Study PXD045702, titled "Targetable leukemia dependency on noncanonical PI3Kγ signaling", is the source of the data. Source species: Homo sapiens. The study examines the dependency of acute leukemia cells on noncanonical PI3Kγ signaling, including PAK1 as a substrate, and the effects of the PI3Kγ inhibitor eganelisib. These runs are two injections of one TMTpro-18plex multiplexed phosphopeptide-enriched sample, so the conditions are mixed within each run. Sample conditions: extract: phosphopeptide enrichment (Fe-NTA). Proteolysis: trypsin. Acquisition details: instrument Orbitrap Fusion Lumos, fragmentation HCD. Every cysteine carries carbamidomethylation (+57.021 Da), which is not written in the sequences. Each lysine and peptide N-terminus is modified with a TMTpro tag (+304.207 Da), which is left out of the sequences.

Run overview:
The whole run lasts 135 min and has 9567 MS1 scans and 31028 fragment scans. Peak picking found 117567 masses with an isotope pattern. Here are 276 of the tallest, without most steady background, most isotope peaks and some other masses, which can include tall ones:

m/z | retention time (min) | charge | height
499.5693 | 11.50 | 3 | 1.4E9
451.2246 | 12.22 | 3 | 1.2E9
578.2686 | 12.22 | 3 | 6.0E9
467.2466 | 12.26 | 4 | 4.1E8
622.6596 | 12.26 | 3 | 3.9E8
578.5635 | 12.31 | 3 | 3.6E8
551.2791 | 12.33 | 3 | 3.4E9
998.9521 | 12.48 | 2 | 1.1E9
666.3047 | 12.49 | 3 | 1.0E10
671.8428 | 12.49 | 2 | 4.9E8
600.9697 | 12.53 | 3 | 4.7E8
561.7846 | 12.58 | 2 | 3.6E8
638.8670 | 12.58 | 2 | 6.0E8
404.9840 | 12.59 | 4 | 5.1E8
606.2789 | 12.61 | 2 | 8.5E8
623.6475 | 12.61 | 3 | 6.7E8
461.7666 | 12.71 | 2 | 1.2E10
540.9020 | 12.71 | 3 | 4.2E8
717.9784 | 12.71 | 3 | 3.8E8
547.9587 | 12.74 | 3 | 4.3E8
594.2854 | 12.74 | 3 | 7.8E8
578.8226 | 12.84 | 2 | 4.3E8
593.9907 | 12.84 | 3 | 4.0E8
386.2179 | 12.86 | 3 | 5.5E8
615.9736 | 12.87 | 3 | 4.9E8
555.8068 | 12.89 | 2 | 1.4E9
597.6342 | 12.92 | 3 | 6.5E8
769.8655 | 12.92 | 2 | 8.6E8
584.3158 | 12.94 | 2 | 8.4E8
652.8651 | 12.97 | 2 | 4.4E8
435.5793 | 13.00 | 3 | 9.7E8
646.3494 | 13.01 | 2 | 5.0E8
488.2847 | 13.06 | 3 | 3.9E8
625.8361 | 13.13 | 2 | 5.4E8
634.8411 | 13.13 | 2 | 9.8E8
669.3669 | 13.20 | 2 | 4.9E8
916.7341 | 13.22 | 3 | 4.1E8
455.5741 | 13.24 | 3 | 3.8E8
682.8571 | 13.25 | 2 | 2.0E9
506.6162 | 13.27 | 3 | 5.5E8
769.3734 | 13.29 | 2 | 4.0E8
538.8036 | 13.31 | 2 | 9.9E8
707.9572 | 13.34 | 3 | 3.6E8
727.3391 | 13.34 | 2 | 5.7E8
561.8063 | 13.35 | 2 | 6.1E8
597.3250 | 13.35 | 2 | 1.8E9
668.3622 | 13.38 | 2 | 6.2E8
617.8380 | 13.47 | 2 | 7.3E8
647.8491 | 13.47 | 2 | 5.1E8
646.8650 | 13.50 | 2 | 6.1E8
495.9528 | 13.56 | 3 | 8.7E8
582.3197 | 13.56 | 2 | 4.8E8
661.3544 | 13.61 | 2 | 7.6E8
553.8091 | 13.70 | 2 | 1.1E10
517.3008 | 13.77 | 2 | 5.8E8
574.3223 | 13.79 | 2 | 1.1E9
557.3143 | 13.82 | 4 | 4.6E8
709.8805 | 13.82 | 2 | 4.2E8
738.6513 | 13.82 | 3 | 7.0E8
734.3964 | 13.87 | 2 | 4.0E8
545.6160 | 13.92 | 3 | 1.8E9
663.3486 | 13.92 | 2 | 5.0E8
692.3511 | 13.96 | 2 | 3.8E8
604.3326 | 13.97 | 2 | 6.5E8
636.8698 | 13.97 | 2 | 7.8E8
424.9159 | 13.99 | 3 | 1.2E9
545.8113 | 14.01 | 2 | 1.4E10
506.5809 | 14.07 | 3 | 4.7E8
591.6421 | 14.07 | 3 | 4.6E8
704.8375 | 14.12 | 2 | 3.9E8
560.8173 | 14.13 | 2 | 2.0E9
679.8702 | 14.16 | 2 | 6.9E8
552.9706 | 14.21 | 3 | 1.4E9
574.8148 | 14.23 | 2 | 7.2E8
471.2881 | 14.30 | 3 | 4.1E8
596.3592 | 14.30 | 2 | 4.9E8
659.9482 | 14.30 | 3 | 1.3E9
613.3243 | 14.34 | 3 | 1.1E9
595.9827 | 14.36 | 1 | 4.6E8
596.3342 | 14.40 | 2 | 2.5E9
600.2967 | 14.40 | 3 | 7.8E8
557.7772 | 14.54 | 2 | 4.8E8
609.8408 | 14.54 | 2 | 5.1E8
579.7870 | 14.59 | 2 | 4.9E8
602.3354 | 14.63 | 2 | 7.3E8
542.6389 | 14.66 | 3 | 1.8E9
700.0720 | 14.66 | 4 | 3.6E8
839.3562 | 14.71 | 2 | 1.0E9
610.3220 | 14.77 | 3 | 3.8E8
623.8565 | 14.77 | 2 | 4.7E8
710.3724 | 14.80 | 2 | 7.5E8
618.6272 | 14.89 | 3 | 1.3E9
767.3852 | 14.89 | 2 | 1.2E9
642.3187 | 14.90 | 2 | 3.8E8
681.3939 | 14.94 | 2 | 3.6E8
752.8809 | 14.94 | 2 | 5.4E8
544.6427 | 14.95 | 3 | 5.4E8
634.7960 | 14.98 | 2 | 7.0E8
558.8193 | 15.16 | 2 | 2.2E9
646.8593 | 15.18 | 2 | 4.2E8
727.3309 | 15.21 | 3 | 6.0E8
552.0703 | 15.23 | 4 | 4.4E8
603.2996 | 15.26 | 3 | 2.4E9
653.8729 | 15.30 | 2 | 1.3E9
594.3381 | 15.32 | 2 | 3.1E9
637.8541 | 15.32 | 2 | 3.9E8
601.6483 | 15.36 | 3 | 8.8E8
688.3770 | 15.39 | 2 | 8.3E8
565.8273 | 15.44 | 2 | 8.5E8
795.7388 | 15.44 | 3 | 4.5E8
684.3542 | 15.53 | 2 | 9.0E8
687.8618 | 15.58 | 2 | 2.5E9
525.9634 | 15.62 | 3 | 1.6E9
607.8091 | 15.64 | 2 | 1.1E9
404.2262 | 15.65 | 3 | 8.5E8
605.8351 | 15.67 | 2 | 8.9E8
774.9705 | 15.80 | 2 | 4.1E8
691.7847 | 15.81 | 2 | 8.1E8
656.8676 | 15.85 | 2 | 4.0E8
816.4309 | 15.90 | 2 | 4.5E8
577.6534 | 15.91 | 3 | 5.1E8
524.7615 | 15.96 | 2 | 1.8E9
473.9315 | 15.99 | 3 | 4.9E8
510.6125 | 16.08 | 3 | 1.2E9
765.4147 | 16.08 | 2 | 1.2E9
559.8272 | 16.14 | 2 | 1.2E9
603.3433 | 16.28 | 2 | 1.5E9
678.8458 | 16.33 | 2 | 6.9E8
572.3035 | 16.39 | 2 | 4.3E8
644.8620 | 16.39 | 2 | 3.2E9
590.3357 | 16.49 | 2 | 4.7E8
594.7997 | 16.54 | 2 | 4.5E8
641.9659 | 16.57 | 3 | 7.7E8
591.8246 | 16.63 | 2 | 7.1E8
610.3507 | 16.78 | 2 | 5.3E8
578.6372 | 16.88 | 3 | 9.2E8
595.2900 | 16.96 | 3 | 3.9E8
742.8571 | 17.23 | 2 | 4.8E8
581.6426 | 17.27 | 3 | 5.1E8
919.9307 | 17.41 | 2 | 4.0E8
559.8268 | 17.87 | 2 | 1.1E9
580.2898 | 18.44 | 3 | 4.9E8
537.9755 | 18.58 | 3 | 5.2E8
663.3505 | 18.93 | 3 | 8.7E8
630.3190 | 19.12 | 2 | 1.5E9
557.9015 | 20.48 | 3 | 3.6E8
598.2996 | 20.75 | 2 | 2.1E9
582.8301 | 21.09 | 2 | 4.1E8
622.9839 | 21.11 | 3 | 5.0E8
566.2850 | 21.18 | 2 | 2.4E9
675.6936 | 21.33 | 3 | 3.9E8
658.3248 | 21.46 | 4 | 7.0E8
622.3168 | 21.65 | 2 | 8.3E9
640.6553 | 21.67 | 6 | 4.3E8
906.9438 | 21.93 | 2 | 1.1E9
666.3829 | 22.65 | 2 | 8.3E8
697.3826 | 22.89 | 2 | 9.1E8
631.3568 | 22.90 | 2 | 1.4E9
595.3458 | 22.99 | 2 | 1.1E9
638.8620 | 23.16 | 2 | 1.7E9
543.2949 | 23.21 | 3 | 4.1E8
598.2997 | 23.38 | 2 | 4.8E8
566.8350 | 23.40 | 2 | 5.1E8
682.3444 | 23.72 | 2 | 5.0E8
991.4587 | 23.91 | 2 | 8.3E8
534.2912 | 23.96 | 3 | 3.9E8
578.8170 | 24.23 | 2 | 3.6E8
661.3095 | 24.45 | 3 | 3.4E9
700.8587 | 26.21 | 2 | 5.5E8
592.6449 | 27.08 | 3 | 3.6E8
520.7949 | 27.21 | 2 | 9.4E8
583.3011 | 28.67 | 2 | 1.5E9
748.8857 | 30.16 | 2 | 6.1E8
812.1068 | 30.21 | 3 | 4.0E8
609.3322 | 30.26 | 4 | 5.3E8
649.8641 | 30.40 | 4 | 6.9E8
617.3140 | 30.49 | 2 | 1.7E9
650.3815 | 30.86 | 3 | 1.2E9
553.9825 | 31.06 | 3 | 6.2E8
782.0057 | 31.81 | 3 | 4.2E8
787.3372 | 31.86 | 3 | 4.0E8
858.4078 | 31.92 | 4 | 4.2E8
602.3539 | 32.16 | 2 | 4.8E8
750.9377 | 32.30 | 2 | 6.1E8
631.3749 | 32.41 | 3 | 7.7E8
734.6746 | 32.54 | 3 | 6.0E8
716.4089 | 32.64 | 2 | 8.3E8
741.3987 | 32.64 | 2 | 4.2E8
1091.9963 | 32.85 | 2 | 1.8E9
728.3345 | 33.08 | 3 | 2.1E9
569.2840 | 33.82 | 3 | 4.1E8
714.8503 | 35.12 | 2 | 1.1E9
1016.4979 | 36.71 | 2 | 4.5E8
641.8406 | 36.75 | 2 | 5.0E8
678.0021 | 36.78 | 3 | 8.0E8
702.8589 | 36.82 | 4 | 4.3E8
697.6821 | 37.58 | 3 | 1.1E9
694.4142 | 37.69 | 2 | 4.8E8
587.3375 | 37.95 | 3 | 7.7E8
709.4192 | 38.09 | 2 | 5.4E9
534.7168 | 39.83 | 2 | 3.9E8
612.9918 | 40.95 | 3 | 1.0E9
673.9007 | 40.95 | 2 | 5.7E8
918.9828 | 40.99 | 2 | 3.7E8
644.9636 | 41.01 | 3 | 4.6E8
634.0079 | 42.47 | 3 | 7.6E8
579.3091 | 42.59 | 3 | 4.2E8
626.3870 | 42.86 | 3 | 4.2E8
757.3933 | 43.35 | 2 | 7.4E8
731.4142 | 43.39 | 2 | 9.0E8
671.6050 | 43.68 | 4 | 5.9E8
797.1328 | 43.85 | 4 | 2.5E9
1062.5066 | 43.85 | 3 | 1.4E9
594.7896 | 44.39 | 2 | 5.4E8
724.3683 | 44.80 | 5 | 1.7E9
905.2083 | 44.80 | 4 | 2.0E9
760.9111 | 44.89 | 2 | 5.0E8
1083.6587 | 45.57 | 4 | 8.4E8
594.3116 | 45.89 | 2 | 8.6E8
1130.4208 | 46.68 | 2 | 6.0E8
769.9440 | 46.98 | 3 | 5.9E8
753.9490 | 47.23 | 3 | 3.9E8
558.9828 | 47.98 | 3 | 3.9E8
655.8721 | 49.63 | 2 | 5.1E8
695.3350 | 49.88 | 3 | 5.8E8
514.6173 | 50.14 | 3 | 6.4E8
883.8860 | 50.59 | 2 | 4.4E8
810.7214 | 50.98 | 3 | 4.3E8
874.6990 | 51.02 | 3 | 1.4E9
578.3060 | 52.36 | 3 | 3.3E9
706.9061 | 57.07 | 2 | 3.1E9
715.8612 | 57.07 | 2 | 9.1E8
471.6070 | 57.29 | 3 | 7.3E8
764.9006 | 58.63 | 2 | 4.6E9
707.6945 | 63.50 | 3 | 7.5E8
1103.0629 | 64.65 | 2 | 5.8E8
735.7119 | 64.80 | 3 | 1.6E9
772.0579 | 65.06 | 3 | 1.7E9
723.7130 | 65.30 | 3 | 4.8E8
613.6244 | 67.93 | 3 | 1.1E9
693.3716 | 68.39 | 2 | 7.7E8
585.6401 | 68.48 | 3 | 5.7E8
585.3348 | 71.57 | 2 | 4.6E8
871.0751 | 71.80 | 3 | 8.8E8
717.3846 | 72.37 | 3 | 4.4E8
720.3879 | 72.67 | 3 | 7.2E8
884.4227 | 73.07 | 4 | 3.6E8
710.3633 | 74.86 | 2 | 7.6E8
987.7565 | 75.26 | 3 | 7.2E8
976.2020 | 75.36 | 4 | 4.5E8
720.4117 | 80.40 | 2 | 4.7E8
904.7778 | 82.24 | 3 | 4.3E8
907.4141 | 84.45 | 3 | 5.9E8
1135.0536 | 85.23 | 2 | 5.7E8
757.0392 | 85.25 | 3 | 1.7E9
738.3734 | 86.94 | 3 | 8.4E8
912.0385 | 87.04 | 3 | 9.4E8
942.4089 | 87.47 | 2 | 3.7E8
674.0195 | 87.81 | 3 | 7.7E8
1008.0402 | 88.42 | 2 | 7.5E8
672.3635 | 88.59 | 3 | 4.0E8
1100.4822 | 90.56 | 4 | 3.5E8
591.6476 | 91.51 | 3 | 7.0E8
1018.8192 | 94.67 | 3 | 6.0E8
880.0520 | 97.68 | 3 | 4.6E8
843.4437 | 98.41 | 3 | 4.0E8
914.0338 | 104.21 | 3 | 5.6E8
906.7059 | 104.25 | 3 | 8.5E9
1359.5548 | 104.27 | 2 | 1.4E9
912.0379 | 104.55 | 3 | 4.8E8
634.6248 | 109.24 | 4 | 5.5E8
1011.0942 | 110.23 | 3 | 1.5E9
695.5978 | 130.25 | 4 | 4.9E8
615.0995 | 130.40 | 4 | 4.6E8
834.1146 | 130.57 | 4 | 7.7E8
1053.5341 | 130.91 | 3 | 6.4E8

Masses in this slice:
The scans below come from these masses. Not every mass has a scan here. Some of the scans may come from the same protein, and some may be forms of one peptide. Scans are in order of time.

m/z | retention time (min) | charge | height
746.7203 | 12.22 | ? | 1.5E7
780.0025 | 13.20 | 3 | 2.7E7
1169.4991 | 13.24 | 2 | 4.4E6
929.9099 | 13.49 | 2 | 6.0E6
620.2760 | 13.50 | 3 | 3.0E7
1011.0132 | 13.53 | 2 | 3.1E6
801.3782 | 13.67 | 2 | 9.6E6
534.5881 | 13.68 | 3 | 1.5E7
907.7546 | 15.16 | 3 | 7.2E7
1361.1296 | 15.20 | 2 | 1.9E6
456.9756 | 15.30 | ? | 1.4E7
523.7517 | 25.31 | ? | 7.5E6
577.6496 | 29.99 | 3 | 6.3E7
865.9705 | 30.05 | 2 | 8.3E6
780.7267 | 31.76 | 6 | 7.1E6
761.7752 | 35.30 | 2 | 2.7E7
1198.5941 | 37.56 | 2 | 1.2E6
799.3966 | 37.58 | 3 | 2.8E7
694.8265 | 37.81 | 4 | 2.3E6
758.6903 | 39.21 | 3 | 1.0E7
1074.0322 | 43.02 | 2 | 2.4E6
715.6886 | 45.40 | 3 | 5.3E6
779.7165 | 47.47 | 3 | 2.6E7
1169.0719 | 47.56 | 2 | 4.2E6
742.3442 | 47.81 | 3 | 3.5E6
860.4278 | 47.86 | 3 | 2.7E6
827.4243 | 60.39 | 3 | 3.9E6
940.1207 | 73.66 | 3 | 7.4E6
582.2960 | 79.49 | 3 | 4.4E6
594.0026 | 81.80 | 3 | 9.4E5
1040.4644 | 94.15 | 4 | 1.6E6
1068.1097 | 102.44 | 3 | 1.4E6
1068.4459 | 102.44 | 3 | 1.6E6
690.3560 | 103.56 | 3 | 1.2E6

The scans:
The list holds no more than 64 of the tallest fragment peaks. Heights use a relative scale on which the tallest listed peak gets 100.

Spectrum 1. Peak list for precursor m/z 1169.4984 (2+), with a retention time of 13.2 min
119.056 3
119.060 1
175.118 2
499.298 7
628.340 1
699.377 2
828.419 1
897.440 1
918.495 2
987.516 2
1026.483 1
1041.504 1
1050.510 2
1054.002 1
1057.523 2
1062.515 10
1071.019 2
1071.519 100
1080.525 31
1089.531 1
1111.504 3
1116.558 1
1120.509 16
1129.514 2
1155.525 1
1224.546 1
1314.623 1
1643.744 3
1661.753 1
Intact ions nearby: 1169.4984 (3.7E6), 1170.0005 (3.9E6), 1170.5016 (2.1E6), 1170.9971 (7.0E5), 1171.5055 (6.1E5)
Candidate: QAREES(ph)EES(ph)EAEPVQR
Reliability: 99%
Ion assignments:
* 175.118 = y1
* 499.298 = y4
* 628.340 = y5
* 699.377 = y6
* 828.419 = y7
* 918.495 = b5
* 897.440 = y8-H3PO4
* 1026.483 = y9-H3PO4
* 1155.525 = y10-H3PO4
* 987.516 = b6-H3PO4
* 1116.558 = b7-H3PO4
* 1120.509 = precursor-H3PO4++

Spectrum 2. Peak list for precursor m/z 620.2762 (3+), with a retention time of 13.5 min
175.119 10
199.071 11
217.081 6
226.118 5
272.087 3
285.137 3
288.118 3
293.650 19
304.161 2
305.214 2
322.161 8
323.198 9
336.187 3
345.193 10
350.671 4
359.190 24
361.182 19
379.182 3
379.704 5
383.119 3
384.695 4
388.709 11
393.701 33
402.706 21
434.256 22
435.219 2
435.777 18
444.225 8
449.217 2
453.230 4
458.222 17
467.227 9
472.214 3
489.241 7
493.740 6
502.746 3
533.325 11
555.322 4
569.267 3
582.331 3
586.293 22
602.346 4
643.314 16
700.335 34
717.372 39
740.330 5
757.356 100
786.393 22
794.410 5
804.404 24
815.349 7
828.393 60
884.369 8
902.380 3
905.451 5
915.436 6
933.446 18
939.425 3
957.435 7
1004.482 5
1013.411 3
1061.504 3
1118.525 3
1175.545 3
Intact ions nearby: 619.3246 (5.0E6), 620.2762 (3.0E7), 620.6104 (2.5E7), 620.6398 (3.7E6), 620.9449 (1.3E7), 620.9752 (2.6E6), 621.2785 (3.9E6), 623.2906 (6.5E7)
Candidate: EVS(ph)DSEAGGGPQGER
Reliability: 99%
Ion assignments:
* 175.119 = y1
* 304.161 = y2
* 361.182 = y3
* 489.241 = y4
* 586.293 = y5
* 293.650 = y5++
* 643.314 = y6
* 322.161 = y6++
* 350.671 = y7++
* 757.356 = y8
* 379.182 = y8++
* 828.393 = y9
* 957.435 = y10
* 434.256 = b1
* 533.325 = b2
* 815.349 = b4
* 902.380 = b5
* 472.214 = y4-NH3
* 569.267 = y5-NH3
* 285.137 = y5-NH3++
* 740.330 = y8-NH3
* 939.425 = y10-H2O
* 602.346 = b3-H3PO4
* 717.372 = b4-H3PO4
* 804.404 = b5-H3PO4
* 884.369 = b5-H2O
* 933.446 = b6-H3PO4
* 1013.411 = b6-H2O
* 1004.482 = b7-H3PO4
* 1061.504 = b8-H3PO4
* 1118.525 = b9-H3PO4
* 1175.545 = b10-H3PO4
* 199.071 = int. SE-H2O
* 217.081 = int. SE
* 226.118 = int. PQ
* 288.118 = int. SEA
* 305.214 = tag ion

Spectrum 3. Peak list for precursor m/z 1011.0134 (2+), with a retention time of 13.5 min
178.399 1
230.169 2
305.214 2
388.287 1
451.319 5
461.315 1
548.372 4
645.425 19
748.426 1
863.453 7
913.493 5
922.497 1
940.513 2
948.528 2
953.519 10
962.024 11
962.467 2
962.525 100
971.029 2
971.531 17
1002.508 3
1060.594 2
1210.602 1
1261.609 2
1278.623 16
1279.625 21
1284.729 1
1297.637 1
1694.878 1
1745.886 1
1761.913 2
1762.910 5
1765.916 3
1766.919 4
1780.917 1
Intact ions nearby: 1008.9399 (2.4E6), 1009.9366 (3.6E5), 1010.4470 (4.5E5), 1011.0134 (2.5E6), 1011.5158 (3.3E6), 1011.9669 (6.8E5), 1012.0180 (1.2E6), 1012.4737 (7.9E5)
Candidate: RASEDTTSGS(ph)PPK
Reliability: 65%
Alternatives: RASEDTTS(ph)GSPPK (prob. 15%); RASEDT(ph)TSGSPPK (prob. 10%); RASEDTT(ph)SGSPPK (prob. 5%)
Ion assignments (top candidate):
* 451.319 = y1
* 548.372 = y2
* 645.425 = y3
* 461.315 = b1
* 748.426 = b4
* 863.453 = b5
* 1060.594 = y8-H3PO4
* 1278.623 = b10-H3PO4
* 962.024 = precursor-H3PO4++
* 1002.508 = precursor-NH3++
* 305.214 = tag ion
* 1279.625 = b10-H3PO4 isotope

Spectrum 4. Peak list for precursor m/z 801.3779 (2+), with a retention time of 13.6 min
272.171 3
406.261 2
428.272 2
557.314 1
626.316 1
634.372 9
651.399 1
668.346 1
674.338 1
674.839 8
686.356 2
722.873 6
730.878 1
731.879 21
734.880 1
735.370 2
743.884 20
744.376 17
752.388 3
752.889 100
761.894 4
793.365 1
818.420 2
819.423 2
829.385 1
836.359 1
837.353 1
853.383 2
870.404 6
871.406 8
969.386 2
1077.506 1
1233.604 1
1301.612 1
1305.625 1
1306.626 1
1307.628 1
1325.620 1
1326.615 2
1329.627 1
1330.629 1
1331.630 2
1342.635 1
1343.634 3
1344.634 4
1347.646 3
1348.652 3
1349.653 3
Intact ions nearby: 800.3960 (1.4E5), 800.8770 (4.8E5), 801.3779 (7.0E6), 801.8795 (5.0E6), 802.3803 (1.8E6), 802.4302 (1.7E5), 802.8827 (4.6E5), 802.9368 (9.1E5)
Candidate: TLDS(ph)DEERPR
Reliability: 90%
Ion assignments:
* 272.171 = y2
* 428.272 = y3
* 557.314 = y4
* 686.356 = y5
* 406.261 = b1
* 634.372 = b3
* 668.346 = y5-H2O
* 870.404 = y7-H3PO4
* 818.420 = b5-H3PO4
* 752.388 = precursor-H3PO4++

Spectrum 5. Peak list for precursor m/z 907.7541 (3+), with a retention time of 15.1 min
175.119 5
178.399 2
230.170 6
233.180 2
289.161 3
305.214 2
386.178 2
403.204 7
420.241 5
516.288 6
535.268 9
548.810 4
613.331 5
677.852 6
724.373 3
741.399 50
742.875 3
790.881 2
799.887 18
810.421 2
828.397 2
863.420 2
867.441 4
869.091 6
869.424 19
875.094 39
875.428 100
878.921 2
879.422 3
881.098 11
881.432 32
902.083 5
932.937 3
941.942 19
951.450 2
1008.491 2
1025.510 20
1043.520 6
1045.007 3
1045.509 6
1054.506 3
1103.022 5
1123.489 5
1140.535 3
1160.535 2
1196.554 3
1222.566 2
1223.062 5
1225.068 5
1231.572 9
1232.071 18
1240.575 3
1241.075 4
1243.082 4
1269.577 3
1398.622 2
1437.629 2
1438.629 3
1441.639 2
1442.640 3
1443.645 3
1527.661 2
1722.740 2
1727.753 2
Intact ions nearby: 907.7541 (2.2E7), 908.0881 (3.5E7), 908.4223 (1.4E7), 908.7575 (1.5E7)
Candidate: DDKEEEEDGTGS(ph)PQLNNR
Reliability: 99%
Ion assignments:
* 175.119 = y1
* 289.161 = y2
* 403.204 = y3
* 516.288 = y4
* 741.399 = y6
* 1123.489 = y10
* 420.241 = b1
* 535.268 = b2
* 548.810 = b4++
* 613.331 = b5++
* 677.852 = b6++
* 799.887 = b8++
* 828.397 = b9++
* 878.921 = b10++
* 386.178 = y3-NH3
* 724.373 = y6-NH3
* 810.421 = y7-H3PO4
* 867.441 = y8-H3PO4
* 1025.510 = y10-H3PO4
* 1140.535 = y11-H3PO4
* 1269.577 = y12-H3PO4
* 1398.622 = y13-H3PO4
* 1527.661 = y14-H3PO4
* 1045.007 = y16-H3PO4++
* 790.881 = b8-H2O++
* 941.942 = b12-H3PO4++
* 1054.506 = b14-H3PO4++
* 875.094 = precursor-H3PO4+++
* 902.083 = precursor-NH3+++
* 305.214 = tag ion
* 875.428 = precursor-H3PO4+++ isotope
* 879.422 = b10++ isotope
* 1045.509 = y16-H3PO4++ isotope

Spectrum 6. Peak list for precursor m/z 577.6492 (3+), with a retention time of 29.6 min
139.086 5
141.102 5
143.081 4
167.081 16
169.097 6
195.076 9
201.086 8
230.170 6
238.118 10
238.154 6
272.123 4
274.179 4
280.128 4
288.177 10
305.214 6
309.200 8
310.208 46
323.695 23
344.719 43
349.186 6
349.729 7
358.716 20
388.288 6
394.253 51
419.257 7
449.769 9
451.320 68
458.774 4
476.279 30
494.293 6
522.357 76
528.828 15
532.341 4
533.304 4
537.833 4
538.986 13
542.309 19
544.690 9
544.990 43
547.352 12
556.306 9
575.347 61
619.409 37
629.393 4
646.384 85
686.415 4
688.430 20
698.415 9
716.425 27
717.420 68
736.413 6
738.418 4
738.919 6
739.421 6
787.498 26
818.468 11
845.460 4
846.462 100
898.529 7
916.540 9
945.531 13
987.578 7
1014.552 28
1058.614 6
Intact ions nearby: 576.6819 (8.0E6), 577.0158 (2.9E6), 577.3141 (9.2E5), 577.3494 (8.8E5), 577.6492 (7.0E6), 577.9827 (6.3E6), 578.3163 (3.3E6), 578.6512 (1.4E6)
Candidate: NGVAAEVS(ph)PAK
Reliability: 99%
Ion assignments:
* 451.320 = y1
* 522.357 = y2
* 619.409 = y3
* 310.208 = y3++
* 419.257 = b1
* 476.279 = b2
* 575.347 = b3
* 646.384 = b4
* 717.420 = b5
* 846.462 = b6
* 945.531 = b7
* 688.430 = y4-H3PO4
* 344.719 = y4-H3PO4++
* 787.498 = y5-H3PO4
* 394.253 = y5-H3PO4++
* 916.540 = y6-H3PO4
* 458.774 = y6-H3PO4++
* 987.578 = y7-H3PO4
* 494.293 = y7-H3PO4++
* 1058.614 = y8-H3PO4
* 1014.552 = b8-H3PO4
* 547.352 = a3
* 818.468 = a6
* 544.990 = precursor-H3PO4+++
* 141.102 = int. PA-CO
* 143.081 = int. AA
* 169.097 = int. PA
* 201.086 = int. AE
* 272.123 = int. AAE
* 305.214 = tag ion

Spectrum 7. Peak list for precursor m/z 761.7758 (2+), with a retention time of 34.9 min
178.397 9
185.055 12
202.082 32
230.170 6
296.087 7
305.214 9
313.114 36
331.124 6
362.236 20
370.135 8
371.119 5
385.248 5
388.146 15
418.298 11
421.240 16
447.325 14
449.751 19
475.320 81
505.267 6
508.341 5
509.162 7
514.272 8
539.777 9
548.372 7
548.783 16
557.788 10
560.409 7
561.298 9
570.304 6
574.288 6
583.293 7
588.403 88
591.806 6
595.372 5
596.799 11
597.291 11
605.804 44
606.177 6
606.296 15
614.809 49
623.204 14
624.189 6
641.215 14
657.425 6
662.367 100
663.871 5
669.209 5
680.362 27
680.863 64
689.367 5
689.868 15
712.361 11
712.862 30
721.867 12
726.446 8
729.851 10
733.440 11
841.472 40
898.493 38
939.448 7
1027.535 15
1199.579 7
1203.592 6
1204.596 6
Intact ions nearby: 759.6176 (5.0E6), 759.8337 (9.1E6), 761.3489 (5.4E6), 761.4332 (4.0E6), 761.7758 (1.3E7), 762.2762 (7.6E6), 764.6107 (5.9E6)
Candidate: GIIS(ph)S(ph)DGES(ph)N
Reliability: 98%
Ion assignments:
* 362.236 = b1
* 475.320 = b2
* 588.403 = b3
* 202.082 = y2-H3PO4
* 331.124 = y3-H3PO4
* 388.146 = y4-H3PO4
* 657.425 = b4-H3PO4
* 939.448 = b6-H3PO4
* 447.325 = a2
* 560.409 = a3
* 305.214 = tag ion

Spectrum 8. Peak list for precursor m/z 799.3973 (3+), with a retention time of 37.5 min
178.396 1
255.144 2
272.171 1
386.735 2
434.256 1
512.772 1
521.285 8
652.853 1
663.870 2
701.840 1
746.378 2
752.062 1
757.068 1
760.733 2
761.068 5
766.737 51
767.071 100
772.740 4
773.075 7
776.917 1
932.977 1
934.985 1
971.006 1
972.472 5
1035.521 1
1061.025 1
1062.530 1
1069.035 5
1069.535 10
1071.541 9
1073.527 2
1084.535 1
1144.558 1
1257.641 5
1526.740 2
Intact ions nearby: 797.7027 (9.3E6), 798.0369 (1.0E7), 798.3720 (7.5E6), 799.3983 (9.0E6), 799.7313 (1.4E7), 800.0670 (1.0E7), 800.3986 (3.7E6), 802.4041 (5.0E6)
Candidate: ELS(ph)RPGDLATPESSAAASPR
Reliability: 99%
Ion assignments:
* 272.171 = y2
* 746.378 = y8
* 972.472 = y10
* 1073.527 = y11
* 1144.558 = y12
* 1257.641 = y13
* 1526.740 = y16
* 434.256 = b1
* 255.144 = y2-NH3
* 932.977 = y19-H3PO4++
* 386.735 = b4-H3PO4++
* 521.285 = b7-H3PO4++
* 663.870 = b10-H3PO4++
* 776.917 = b12-H3PO4++
* 934.985 = b16-H3PO4++
* 766.737 = precursor-H3PO4+++
* 767.071 = precursor-H3PO4+++ isotope

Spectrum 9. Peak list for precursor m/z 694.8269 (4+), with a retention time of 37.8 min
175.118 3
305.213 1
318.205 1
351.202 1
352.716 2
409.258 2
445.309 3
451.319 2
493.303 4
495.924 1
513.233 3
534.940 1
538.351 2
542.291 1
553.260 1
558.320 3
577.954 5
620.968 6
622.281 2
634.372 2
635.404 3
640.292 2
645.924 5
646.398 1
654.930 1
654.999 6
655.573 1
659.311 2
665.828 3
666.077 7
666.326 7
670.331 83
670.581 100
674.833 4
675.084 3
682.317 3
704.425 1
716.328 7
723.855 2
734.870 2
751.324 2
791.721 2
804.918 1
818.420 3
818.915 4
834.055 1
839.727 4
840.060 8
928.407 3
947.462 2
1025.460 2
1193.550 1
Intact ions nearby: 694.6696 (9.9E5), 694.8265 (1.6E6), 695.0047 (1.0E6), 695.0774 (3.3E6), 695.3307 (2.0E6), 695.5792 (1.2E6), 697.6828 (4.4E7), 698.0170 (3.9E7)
Candidate: TLDS(ph)DEERPRPAPPDWSHMR
Reliability: 98%
Ion assignments:
* 175.118 = y1
* 716.328 = y5
* 928.407 = y7
* 1025.460 = y8
* 513.233 = y8++
* 1193.550 = y10
* 723.855 = y12++
* 534.940 = y13+++
* 577.954 = y14+++
* 620.968 = y15+++
* 659.311 = y16+++
* 634.372 = b3
* 666.326 = y11-H2O++
* 818.420 = b5-H3PO4
* 947.462 = b6-H3PO4
* 670.331 = precursor-H3PO4++++
* 305.213 = tag ion
* 670.581 = precursor-H3PO4++++ isotope

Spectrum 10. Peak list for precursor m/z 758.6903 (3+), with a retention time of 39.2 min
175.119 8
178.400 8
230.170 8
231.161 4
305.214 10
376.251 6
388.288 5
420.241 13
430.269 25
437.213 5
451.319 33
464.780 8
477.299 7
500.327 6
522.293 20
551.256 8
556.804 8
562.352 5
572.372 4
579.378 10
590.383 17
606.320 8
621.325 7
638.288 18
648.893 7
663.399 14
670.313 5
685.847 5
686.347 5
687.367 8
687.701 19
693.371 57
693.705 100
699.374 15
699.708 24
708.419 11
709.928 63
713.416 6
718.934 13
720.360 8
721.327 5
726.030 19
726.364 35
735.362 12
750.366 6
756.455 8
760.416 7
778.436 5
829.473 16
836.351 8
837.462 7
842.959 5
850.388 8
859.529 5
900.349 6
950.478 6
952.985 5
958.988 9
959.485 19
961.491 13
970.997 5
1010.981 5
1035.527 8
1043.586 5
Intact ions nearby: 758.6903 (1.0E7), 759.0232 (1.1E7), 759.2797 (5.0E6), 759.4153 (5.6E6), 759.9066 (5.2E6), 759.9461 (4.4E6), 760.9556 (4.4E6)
Candidate: RLLGDS(ph)DS(ph)EEEQK
Reliability: 99%
Ion assignments:
* 451.319 = y1
* 579.378 = y2
* 708.419 = y3
* 837.462 = y4
* 231.161 = b1++
* 859.529 = b5
* 430.269 = b5++
* 562.352 = y2-NH3
* 1035.527 = y6-H3PO4
* 464.780 = b6-H3PO4++
* 1043.586 = b7-H3PO4
* 522.293 = b7-H3PO4++
* 670.313 = b9-H3PO4++
* 726.030 = precursor-H3PO4+++
* 305.214 = tag ion
* 726.364 = precursor-H3PO4+++ isotope

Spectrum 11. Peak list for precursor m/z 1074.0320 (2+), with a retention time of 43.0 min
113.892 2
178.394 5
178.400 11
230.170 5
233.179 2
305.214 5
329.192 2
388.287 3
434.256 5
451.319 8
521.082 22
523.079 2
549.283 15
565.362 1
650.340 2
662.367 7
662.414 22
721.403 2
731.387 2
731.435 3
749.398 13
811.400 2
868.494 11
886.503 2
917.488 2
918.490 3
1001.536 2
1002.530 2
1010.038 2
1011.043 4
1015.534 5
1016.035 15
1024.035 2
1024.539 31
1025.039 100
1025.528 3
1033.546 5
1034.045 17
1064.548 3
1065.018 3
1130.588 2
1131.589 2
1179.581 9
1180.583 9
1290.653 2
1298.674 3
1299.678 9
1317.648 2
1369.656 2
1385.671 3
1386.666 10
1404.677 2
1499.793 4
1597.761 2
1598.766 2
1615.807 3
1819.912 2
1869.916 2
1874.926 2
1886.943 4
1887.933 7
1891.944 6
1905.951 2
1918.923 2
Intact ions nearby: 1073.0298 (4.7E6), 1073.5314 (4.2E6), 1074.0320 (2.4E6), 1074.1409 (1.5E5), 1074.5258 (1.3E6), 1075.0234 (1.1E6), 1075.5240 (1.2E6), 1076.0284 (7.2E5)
Candidate: EDLSPAFDHS(ph)PNK at M+2
Reliability: 99%
Ion assignments:
* 451.319 = y1
* 565.362 = y2
* 662.414 = y3
* 434.256 = b1
* 549.283 = b2
* 662.367 = b3
* 749.398 = b4
* 917.488 = b6
* 1064.548 = b7
* 1179.581 = b8
* 731.435 = y4-H3PO4
* 811.400 = y4-H2O
* 868.494 = y5-H3PO4
* 1130.588 = y7-H3PO4
* 1298.674 = y9-H3PO4
* 731.387 = b4-H2O
* 1385.671 = b10-H3PO4
* 721.403 = a4
* 1024.035 = precursor-H3PO4++
* 305.214 = tag ion
* 918.490 = b6 isotope
* 1024.539 = precursor-H3PO4++ isotope
* 1025.039 = precursor-H3PO4++ 2nd isotope
* 1131.589 = y7-H3PO4 isotope
* 1180.583 = b8 isotope
* 1299.678 = y9-H3PO4 isotope
* 1386.666 = b10-H3PO4 isotope

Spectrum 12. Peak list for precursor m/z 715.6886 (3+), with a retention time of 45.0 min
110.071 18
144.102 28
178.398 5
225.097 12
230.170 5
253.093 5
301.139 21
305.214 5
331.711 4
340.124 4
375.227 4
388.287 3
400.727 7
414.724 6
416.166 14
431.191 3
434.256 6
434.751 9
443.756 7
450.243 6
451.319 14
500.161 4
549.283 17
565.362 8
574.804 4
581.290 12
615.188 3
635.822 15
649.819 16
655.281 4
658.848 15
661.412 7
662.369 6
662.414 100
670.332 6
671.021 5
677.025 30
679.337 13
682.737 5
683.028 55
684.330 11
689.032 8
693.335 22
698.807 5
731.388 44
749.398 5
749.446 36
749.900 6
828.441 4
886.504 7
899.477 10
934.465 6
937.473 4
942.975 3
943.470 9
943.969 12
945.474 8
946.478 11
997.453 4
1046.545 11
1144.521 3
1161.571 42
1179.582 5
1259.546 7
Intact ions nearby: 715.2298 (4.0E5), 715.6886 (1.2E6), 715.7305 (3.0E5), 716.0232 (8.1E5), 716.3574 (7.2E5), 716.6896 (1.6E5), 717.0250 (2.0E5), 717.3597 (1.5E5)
Candidate: EDLS(ph)PAFDHSPNK
Reliability: 99%
Ion assignments:
* 451.319 = y1
* 565.362 = y2
* 662.414 = y3
* 331.711 = y3++
* 749.446 = y4
* 375.227 = y4++
* 886.504 = y5
* 443.756 = y5++
* 574.804 = y7++
* 658.848 = y9++
* 434.256 = b1
* 549.283 = b2
* 662.369 = b3
* 997.453 = b6
* 1144.521 = b7
* 1259.546 = b8
* 698.807 = b9++
* 434.751 = y5-H2O++
* 749.900 = y11-H3PO4++
* 731.388 = b4-H3PO4
* 828.441 = b5-H3PO4
* 899.477 = b6-H3PO4
* 1046.545 = b7-H3PO4
* 1161.571 = b8-H3PO4
* 649.819 = b9-H3PO4++
* 693.335 = b10-H3PO4++
* 683.028 = precursor-H3PO4+++
* 225.097 = int. HS
* 253.093 = int. DH
* 340.124 = int. DHS
* 431.191 = int. PAFD
* 655.281 = int. PAFDHS
* 110.071 = imm H
* 305.214 = tag ion

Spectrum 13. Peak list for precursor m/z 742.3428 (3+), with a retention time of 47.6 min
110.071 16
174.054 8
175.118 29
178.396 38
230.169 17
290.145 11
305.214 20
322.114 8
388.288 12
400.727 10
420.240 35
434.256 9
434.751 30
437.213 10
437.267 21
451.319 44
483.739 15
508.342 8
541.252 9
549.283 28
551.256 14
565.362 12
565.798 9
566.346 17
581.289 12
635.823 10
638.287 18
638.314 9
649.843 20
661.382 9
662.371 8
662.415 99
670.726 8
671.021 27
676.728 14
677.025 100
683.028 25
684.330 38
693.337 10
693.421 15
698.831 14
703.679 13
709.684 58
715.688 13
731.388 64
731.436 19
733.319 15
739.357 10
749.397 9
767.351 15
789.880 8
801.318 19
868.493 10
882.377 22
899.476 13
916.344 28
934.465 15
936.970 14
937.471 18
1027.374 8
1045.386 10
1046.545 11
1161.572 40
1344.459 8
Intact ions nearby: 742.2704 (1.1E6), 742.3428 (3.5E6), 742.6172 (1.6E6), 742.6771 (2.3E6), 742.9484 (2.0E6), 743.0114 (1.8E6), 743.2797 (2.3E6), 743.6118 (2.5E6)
Relative to scan 12, this peptide measures about 79.96 Da heavier. The peaks in common include that scan's b1, b2, b3, y1, y2 and y3. Moved by the same mass, divided by the ion's charge: that scan's y5++ to 483.739, y9++ to 698.831.
Candidate: EDLS(ph)PAFDHS(ph)PNK
Reliability: 99%
Ion assignments:
* 451.319 = y1
* 565.362 = y2
* 662.415 = y3
* 483.739 = y5++
* 541.252 = y6++
* 698.831 = y9++
* 434.256 = b1
* 549.283 = b2
* 662.371 = b3
* 731.436 = y4-H3PO4
* 868.493 = y5-H3PO4
* 434.751 = y5-H3PO4++
* 565.798 = y7-H3PO4++
* 649.843 = y9-H3PO4++
* 789.880 = y11-H3PO4++
* 731.388 = b4-H3PO4
* 899.476 = b6-H3PO4
* 1046.545 = b7-H3PO4
* 1161.572 = b8-H3PO4
* 733.319 = b10-H3PO4++
* 709.684 = precursor-H3PO4+++
* 110.071 = imm H
* 305.214 = tag ion

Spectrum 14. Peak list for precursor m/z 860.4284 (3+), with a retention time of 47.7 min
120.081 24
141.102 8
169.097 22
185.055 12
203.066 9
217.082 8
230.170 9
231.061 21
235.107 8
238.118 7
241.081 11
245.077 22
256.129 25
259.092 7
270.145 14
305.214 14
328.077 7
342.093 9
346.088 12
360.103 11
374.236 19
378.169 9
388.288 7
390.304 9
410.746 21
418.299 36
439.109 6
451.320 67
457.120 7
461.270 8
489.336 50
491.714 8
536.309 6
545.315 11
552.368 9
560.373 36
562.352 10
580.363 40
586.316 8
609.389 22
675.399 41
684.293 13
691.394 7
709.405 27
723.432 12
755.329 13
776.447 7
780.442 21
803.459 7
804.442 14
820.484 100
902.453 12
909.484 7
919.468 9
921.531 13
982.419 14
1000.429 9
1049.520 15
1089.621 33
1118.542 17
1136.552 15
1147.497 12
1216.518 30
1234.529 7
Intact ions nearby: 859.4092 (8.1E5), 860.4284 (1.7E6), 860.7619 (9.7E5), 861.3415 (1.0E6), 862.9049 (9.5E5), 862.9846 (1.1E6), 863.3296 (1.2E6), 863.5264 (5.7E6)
Candidate: S(ph)PDASSAFSPASPATPNGTK at M+1
Reliability: 99%
Ion assignments:
* 451.320 = y1
* 552.368 = y2
* 609.389 = y3
* 723.432 = y4
* 820.484 = y5
* 410.746 = y5++
* 921.531 = y6
* 461.270 = y6++
* 1089.621 = y8
* 545.315 = y8++
* 684.293 = b3
* 755.329 = b4
* 1000.429 = b7
* 1147.497 = b8
* 1234.529 = b9
* 803.459 = y5-NH3
* 536.309 = y8-H2O++
* 586.316 = b3-H3PO4
* 902.453 = b7-H3PO4
* 982.419 = b7-H2O
* 1049.520 = b8-H3PO4
* 1136.552 = b9-H3PO4
* 1216.518 = b9-H2O
* 141.102 = int. PA-CO
* 169.097 = int. PA
* 235.107 = int. FS
* 238.118 = int. SPA-H2O
* 256.129 = int. SPA
* 270.145 = int. PAT
* 120.081 = imm F
* 305.214 = tag ion

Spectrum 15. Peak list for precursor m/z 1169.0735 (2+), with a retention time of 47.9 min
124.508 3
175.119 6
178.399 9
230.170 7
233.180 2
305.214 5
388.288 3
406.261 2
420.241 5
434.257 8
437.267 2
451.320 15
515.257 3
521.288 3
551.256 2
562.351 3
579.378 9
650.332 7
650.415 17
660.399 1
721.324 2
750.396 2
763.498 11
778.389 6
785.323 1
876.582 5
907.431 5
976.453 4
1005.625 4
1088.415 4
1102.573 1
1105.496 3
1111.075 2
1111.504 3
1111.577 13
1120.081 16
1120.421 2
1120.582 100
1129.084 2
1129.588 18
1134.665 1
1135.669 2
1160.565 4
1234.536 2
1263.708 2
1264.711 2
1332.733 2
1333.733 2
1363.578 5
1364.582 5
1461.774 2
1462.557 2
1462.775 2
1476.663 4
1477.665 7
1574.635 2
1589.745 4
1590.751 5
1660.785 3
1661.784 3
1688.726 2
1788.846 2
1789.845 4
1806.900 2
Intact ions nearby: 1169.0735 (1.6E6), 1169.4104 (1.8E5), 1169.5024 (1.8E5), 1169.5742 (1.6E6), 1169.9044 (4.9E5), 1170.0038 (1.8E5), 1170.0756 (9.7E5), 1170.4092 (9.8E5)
Candidate: ESEQES(ph)EEEILAQK
Reliability: 99%
Ion assignments:
* 451.320 = y1
* 579.378 = y2
* 650.415 = y3
* 763.498 = y4
* 876.582 = y5
* 1005.625 = y6
* 1134.665 = y7
* 1263.708 = y8
* 434.257 = b1
* 521.288 = b2
* 650.332 = b3
* 778.389 = b4
* 907.431 = b5
* 1574.635 = b10
* 562.351 = y2-NH3
* 1332.733 = y9-H3PO4
* 1461.774 = y10-H3PO4
* 976.453 = b6-H3PO4
* 1105.496 = b7-H3PO4
* 1234.536 = b8-H3PO4
* 1363.578 = b9-H3PO4
* 1476.663 = b10-H3PO4
* 1589.745 = b11-H3PO4
* 1660.785 = b12-H3PO4
* 1788.846 = b13-H3PO4
* 406.261 = a1
* 750.396 = a4
* 1120.081 = precursor-H3PO4++
* 1160.565 = precursor-NH3++
* 305.214 = tag ion
* 1135.669 = y7 isotope
* 1264.711 = y8 isotope
* 1333.733 = y9-H3PO4 isotope
* 1364.582 = b9-H3PO4 isotope
* 1462.775 = y10-H3PO4 isotope
* 1477.665 = b10-H3PO4 isotope
* 1590.751 = b11-H3PO4 isotope
* 1661.784 = b12-H3PO4 isotope

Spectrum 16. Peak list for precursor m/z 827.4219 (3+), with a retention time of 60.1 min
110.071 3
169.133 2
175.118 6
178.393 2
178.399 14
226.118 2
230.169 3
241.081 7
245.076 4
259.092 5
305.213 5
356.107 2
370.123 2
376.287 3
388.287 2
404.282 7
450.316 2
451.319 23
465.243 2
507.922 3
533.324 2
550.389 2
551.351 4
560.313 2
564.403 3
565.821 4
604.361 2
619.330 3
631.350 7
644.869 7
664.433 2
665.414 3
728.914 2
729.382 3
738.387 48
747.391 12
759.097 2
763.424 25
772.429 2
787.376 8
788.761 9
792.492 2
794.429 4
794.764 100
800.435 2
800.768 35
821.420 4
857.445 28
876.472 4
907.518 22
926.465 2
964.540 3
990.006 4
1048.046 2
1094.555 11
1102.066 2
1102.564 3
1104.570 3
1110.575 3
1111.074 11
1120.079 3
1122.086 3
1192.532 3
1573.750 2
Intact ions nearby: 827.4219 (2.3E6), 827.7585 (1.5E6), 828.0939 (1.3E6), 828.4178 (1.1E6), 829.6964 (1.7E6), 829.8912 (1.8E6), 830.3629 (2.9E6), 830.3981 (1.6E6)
Candidate: VFLQDGPARPAS(ph)PEAGNTLR
Reliability: 99%
Ion assignments:
* 175.118 = y1
* 560.313 = y5
* 631.350 = y6
* 857.445 = y8
* 1192.532 = y11
* 1573.750 = y15
* 787.376 = y15++
* 404.282 = b1
* 551.351 = b2
* 664.433 = b3
* 792.492 = b4
* 907.518 = b5
* 964.540 = b6
* 644.869 = b9++
* 728.914 = b11++
* 926.465 = y9-H3PO4
* 1094.555 = y11-H3PO4
* 738.387 = y15-H3PO4++
* 990.006 = y19-H3PO4++
* 763.424 = b12-H3PO4++
* 876.472 = b14-H3PO4++
* 1048.046 = b18-H3PO4++
* 376.287 = a1
* 794.764 = precursor-H3PO4+++
* 821.420 = precursor-H2O+++
* 226.118 = int. GPA
* 305.213 = tag ion

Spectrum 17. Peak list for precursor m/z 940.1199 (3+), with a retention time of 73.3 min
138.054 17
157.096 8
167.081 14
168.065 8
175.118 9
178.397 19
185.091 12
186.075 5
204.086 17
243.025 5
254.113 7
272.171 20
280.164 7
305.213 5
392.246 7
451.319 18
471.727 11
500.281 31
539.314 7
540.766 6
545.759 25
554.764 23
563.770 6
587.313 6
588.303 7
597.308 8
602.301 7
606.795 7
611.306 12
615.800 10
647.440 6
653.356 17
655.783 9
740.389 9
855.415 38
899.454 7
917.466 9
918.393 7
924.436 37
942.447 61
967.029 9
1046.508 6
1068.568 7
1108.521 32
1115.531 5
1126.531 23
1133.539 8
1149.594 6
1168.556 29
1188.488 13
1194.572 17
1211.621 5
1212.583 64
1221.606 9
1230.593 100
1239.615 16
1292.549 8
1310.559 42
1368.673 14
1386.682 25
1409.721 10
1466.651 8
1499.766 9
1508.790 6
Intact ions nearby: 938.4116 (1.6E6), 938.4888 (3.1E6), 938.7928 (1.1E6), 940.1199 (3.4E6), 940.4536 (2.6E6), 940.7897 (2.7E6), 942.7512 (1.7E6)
Candidate: SFNSDSPSIIGVPS(ph)ETQTSPVER
Reliability: 85%
Alternatives: SFNSDSPSIIGVPSET(ph)QTSPVER (prob. 5%); SFNSDSPSIIGVPSETQT(ph)SPVER (prob. 5%)
Ion assignments (top candidate):
* 175.118 = y1
* 500.281 = y4
* 587.313 = y5
* 917.466 = y8
* 1046.508 = y9
* 1310.559 = y11
* 655.783 = y11++
* 1466.651 = y13
* 392.246 = b1
* 539.314 = b2
* 653.356 = b3
* 740.389 = b4
* 855.415 = b5
* 942.447 = b6
* 1126.531 = b8
* 1239.615 = b9
* 1409.721 = b11
* 1508.790 = b12
* 899.454 = y8-H2O
* 1115.531 = y10-H3PO4
* 1212.583 = y11-H3PO4
* 1292.549 = y11-H2O
* 606.795 = y11-H3PO4++
* 1368.673 = y13-H3PO4
* 924.436 = b6-H2O
* 1108.521 = b8-H2O
* 1221.606 = b9-H2O
* 1211.621 = a9
* 157.096 = int. GV
* 167.081 = int. SP-H2O
* 185.091 = int. SP
* 305.213 = tag ion

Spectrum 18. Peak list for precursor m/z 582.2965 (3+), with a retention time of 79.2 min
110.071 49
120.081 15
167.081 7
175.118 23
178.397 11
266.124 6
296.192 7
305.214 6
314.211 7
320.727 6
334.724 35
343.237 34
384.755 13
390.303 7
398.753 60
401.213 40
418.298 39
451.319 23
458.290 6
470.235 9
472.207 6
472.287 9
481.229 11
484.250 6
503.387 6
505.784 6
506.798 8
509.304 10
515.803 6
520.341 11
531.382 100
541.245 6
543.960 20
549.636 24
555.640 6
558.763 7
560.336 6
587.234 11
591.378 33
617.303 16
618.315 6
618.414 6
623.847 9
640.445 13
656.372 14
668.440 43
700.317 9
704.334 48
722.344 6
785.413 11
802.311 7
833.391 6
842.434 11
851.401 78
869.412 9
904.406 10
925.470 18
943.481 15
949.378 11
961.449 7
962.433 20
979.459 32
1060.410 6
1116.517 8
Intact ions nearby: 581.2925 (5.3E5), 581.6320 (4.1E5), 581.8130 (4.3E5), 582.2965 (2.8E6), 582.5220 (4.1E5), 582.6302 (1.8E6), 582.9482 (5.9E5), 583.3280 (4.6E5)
Candidate: LLHQFSFS(ph)PER
Reliability: 99%
Ion assignments:
* 175.118 = y1
* 401.213 = y3
* 802.311 = y6
* 949.378 = y7
* 418.298 = b1
* 531.382 = b2
* 668.440 = b3
* 334.724 = b3++
* 398.753 = b4++
* 472.287 = b5++
* 515.803 = b6++
* 470.235 = y4-H3PO4
* 617.303 = y5-H3PO4
* 704.334 = y6-H3PO4
* 851.401 = y7-H3PO4
* 979.459 = y8-H3PO4
* 1060.410 = y8-NH3
* 1116.517 = y9-H3PO4
* 558.763 = y9-H3PO4++
* 506.798 = b6-H2O++
* 623.847 = b8-H3PO4++
* 390.303 = a1
* 503.387 = a2
* 640.445 = a3
* 549.636 = precursor-H3PO4+++
* 266.124 = int. HQ
* 110.071 = imm H
* 120.081 = imm F
* 305.214 = tag ion

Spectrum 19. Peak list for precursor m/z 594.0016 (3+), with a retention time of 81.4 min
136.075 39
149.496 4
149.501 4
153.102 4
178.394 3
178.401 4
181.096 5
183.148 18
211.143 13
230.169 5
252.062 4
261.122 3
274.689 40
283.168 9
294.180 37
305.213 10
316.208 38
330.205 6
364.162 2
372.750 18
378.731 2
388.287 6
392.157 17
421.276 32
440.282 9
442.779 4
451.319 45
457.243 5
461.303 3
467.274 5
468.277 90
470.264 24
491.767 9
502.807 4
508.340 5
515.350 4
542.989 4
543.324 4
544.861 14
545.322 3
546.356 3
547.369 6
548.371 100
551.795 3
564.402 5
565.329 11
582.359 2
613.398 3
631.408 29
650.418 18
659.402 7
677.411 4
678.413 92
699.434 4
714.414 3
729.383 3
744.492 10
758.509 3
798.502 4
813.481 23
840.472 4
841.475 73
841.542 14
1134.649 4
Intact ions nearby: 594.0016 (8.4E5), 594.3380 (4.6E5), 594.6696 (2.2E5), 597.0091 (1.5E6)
Candidate: YPIYPLT(ph)PK
Reliability: 99%
Ion assignments:
* 451.319 = y1
* 548.371 = y2
* 274.689 = y2++
* 729.383 = y3
* 470.264 = y5++
* 551.795 = y6++
* 468.277 = b1
* 565.329 = b2
* 678.413 = b3
* 841.475 = b4
* 631.408 = y3-H3PO4
* 316.208 = y3-H3PO4++
* 744.492 = y4-H3PO4
* 372.750 = y4-H3PO4++
* 841.542 = y5-H3PO4
* 421.276 = y5-H3PO4++
* 502.807 = y6-H3PO4++
* 1134.649 = b7-H3PO4
* 440.282 = a1
* 650.418 = a3
* 813.481 = a4
* 183.148 = int. PI-CO
* 211.143 = int. PI
* 261.122 = int. YP
* 392.157 = int. PLT(ph)
* 136.075 = imm Y
* 305.213 = tag ion

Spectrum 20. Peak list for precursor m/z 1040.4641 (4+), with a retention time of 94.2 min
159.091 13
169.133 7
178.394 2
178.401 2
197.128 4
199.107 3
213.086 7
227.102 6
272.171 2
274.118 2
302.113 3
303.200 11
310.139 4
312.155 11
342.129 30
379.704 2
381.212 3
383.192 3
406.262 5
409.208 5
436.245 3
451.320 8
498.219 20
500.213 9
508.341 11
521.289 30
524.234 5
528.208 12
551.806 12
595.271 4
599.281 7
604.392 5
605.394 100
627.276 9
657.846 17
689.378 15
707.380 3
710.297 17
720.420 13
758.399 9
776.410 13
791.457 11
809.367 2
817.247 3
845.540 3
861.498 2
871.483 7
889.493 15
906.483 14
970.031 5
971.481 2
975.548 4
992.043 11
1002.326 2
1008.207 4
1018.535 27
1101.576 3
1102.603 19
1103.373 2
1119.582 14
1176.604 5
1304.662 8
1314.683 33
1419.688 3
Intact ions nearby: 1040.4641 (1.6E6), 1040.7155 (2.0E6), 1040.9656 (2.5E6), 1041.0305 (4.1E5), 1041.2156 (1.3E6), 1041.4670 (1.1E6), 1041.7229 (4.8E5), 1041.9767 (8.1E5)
Candidate: TDPASLETGQDS(ph)EDDSGEPEDWVPDPVDADPGK
Reliability: 60%
Alternatives: TDPASLETGQDSEDDS(ph)GEPEDWVPDPVDADPGK (prob. 40%)
Ion assignments (top candidate):
* 451.320 = y1
* 508.341 = y2
* 605.394 = y3
* 303.200 = y3++
* 720.420 = y4
* 791.457 = y5
* 906.483 = y6
* 1102.603 = y8
* 551.806 = y8++
* 1314.683 = y10
* 657.846 = y10++
* 707.380 = y11++
* 406.262 = b1
* 521.289 = b2
* 689.378 = b4
* 776.410 = b5
* 889.493 = b6
* 1018.535 = b7
* 1119.582 = b8
* 1176.604 = b9
* 1304.662 = b10
* 1419.688 = b11
* 758.399 = b5-H2O
* 871.483 = b6-H2O
* 1101.576 = b8-H2O
* 861.498 = a6
* 169.133 = int. VP-CO
* 197.128 = int. VP
* 199.107 = int. EP-CO
* 213.086 = int. DP
* 227.102 = int. EP
* 274.118 = int. DW-CO
* 302.113 = int. DW
* 310.139 = int. PDP
* 312.155 = int. VPD
* 342.129 = int. PED
* 383.192 = int. PVDA
* 409.208 = int. VPDP
* 498.219 = int. PVDAD
* 524.234 = int. PDPVD
* 528.208 = int. PEDW
* 595.271 = int. PDPVDA
* 627.276 = int. PEDWV
* 159.091 = imm W

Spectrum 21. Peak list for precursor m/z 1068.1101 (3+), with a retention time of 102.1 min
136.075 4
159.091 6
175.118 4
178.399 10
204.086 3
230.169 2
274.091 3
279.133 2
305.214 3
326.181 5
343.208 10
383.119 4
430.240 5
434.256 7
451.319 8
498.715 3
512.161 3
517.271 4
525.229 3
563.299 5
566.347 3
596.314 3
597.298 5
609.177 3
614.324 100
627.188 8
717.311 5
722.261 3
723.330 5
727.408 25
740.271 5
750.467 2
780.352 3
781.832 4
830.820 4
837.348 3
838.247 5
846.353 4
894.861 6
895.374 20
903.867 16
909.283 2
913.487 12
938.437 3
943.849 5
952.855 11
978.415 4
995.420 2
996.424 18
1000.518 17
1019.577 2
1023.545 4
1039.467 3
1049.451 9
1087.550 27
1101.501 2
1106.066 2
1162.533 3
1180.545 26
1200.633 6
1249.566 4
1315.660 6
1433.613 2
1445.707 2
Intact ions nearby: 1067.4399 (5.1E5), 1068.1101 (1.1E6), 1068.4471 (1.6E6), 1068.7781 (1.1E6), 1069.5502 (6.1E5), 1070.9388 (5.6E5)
Candidate: EECGDTALS(ph)S(ph)DEEDLSSWLPSSPAR
Reliability: 98%
Ion assignments:
* 175.118 = y1
* 343.208 = y3
* 430.240 = y4
* 517.271 = y5
* 614.324 = y6
* 727.408 = y7
* 913.487 = y8
* 1000.518 = y9
* 1087.550 = y10
* 1200.633 = y11
* 1315.660 = y12
* 434.256 = b1
* 563.299 = b2
* 723.330 = b3
* 780.352 = b4
* 895.374 = b5
* 996.424 = b6
* 1180.545 = b8
* 326.181 = y3-NH3
* 596.314 = y6-H2O
* 597.298 = y6-NH3
* 978.415 = b6-H2O
* 1049.451 = b7-H2O
* 1162.533 = b8-H2O
* 1249.566 = b9-H3PO4
* 159.091 = imm W
* 305.214 = tag ion

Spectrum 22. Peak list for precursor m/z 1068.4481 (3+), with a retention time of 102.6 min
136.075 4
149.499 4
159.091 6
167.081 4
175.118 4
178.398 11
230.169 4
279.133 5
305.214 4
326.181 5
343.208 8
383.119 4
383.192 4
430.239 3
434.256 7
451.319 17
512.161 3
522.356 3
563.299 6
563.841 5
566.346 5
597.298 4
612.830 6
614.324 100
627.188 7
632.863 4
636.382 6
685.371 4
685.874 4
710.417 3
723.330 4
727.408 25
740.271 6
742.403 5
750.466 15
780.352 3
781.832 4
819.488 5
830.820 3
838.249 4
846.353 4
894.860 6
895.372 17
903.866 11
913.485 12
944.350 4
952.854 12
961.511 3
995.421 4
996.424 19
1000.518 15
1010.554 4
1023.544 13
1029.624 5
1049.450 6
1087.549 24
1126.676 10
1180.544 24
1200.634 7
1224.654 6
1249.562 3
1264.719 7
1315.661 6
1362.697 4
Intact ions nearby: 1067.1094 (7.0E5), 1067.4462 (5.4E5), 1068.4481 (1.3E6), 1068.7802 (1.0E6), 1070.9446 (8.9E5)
Candidate: EECGDTALS(ph)S(ph)DEEDLSSWLPSSPAR at M+1
Reliability: 99%
Ion assignments:
* 175.118 = y1
* 343.208 = y3
* 430.239 = y4
* 614.324 = y6
* 727.408 = y7
* 913.485 = y8
* 1000.518 = y9
* 1087.549 = y10
* 1200.634 = y11
* 1315.661 = y12
* 434.256 = b1
* 563.299 = b2
* 723.330 = b3
* 780.352 = b4
* 895.372 = b5
* 996.424 = b6
* 1180.544 = b8
* 326.181 = y3-NH3
* 597.298 = y6-NH3
* 1049.450 = b7-H2O
* 1249.562 = b9-H3PO4
* 159.091 = imm W
* 305.214 = tag ion

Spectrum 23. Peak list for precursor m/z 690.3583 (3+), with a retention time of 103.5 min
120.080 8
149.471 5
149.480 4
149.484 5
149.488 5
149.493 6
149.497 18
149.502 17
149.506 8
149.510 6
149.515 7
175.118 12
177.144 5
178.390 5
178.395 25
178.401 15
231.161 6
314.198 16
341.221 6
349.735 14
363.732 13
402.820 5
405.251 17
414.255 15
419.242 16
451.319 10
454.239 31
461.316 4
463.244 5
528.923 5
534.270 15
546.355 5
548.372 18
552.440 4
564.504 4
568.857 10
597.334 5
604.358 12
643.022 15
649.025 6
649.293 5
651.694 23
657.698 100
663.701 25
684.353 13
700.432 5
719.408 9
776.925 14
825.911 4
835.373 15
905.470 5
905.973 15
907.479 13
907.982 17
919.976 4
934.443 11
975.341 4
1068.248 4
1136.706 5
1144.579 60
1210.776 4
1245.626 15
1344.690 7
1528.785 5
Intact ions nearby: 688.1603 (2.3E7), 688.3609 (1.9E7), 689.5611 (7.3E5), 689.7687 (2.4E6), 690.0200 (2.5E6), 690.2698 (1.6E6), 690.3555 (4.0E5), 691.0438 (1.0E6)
Candidate: RPS(ph)VTPLVWDDMLR
Reliability: 99%
Ion assignments:
* 175.118 = y1
* 419.242 = y3
* 534.270 = y4
* 649.293 = y5
* 835.373 = y6
* 934.443 = y7
* 1144.579 = y9
* 1245.626 = y10
* 1344.690 = y11
* 461.316 = b1
* 231.161 = b1++
* 463.244 = b5++
* 825.911 = b11++
* 314.198 = b3-H3PO4++
* 363.732 = b4-H3PO4++
* 414.255 = b5-H3PO4++
* 454.239 = b5-H2O++
* 1136.706 = b8-H3PO4
* 568.857 = b8-H3PO4++
* 719.408 = b10-H3PO4++
* 776.925 = b11-H3PO4++
* 657.698 = precursor-H3PO4+++
* 684.353 = precursor-H2O+++

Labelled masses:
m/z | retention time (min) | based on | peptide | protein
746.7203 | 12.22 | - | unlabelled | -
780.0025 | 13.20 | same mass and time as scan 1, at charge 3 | QAREES(ph)EES(ph)EAEPVQR | HIRIP3
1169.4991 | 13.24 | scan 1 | QAREES(ph)EES(ph)EAEPVQR | HIRIP3
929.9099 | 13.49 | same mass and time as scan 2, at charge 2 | EVS(ph)DSEAGGGPQGER | HIRIP3
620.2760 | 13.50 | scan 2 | EVS(ph)DSEAGGGPQGER | HIRIP3
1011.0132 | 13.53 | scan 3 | RASEDTTSGS(ph)PPK (site uncertain) | API5
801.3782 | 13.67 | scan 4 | TLDS(ph)DEERPR | HIRIP3
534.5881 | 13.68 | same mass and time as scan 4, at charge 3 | TLDS(ph)DEERPR | HIRIP3
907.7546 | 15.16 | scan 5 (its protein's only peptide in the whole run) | DDKEEEEDGTGS(ph)PQLNNR | ARRB1 (rests on one peptide)
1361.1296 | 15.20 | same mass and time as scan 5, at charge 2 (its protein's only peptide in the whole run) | DDKEEEEDGTGS(ph)PQLNNR | ARRB1 (rests on one peptide)
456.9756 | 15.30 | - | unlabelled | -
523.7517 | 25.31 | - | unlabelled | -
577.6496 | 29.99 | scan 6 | NGVAAEVS(ph)PAK | HIRIP3
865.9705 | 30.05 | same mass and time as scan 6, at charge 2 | NGVAAEVS(ph)PAK | HIRIP3
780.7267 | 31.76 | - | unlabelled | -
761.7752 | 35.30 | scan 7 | GIIS(ph)S(ph)DGES(ph)N | HIRIP3
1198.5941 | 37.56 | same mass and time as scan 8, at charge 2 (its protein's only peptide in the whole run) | ELS(ph)RPGDLATPESSAAASPR | SPATA2L (rests on one peptide)
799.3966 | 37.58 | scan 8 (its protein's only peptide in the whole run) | ELS(ph)RPGDLATPESSAAASPR | SPATA2L (rests on one peptide)
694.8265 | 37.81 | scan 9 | TLDS(ph)DEERPRPAPPDWSHMR | HIRIP3
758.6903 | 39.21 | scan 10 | RLLGDS(ph)DS(ph)EEEQK | HIRIP3
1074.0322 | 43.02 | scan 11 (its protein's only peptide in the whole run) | EDLSPAFDHS(ph)PNK at M+2 | PTPN2 (rests on one peptide)
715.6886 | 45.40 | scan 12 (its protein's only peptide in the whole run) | EDLS(ph)PAFDHSPNK | PTPN2 (rests on one peptide)
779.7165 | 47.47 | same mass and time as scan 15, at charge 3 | ESEQES(ph)EEEILAQK | HIRIP3
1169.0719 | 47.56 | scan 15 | ESEQES(ph)EEEILAQK | HIRIP3
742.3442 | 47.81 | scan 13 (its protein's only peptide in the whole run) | EDLS(ph)PAFDHS(ph)PNK | PTPN2 (rests on one peptide)
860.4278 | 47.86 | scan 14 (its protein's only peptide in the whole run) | S(ph)PDASSAFSPASPATPNGTK at M+1 | GLE1 (rests on one peptide)
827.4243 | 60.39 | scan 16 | VFLQDGPARPAS(ph)PEAGNTLR | ANAPC2
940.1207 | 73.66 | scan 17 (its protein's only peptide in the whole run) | SFNSDSPSIIGVPS(ph)ETQTSPVER (site uncertain) | KIAA1958 (rests on one peptide)
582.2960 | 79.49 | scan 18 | LLHQFSFS(ph)PER | ANAPC2
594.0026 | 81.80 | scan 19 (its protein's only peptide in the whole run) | YPIYPLT(ph)PK | REV3L (rests on one peptide)
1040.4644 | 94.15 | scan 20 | TDPASLETGQDS(ph)EDDSGEPEDWVPDPVDADPGK (site uncertain) | ANAPC2
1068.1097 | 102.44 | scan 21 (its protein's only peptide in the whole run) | EECGDTALS(ph)S(ph)DEEDLSSWLPSSPAR | NFRKB (rests on one peptide)
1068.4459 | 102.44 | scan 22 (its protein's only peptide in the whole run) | EECGDTALS(ph)S(ph)DEEDLSSWLPSSPAR at M+1 | NFRKB (rests on one peptide)
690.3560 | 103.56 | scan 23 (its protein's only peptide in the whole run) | RPS(ph)VTPLVWDDMLR | HEXD (rests on one peptide)

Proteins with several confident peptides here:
- Scans 1, 2, 4, 6, 7, 9, 10 and 15: 8 peptides of HIRA-interacting protein 3 (HIRIP3, Q9BW71). These scans cover residues 118-128, 191-206, 222-235, 284-296, 368-382 and 527-556 of its 556 residues.
- Scans 16, 18 and 20: 3 peptides of Anaphase-promoting complex subunit 2 (ANAPC2, Q9UJX6). These scans cover residues 303-322, 459-491 and 527-537 of its 822 residues.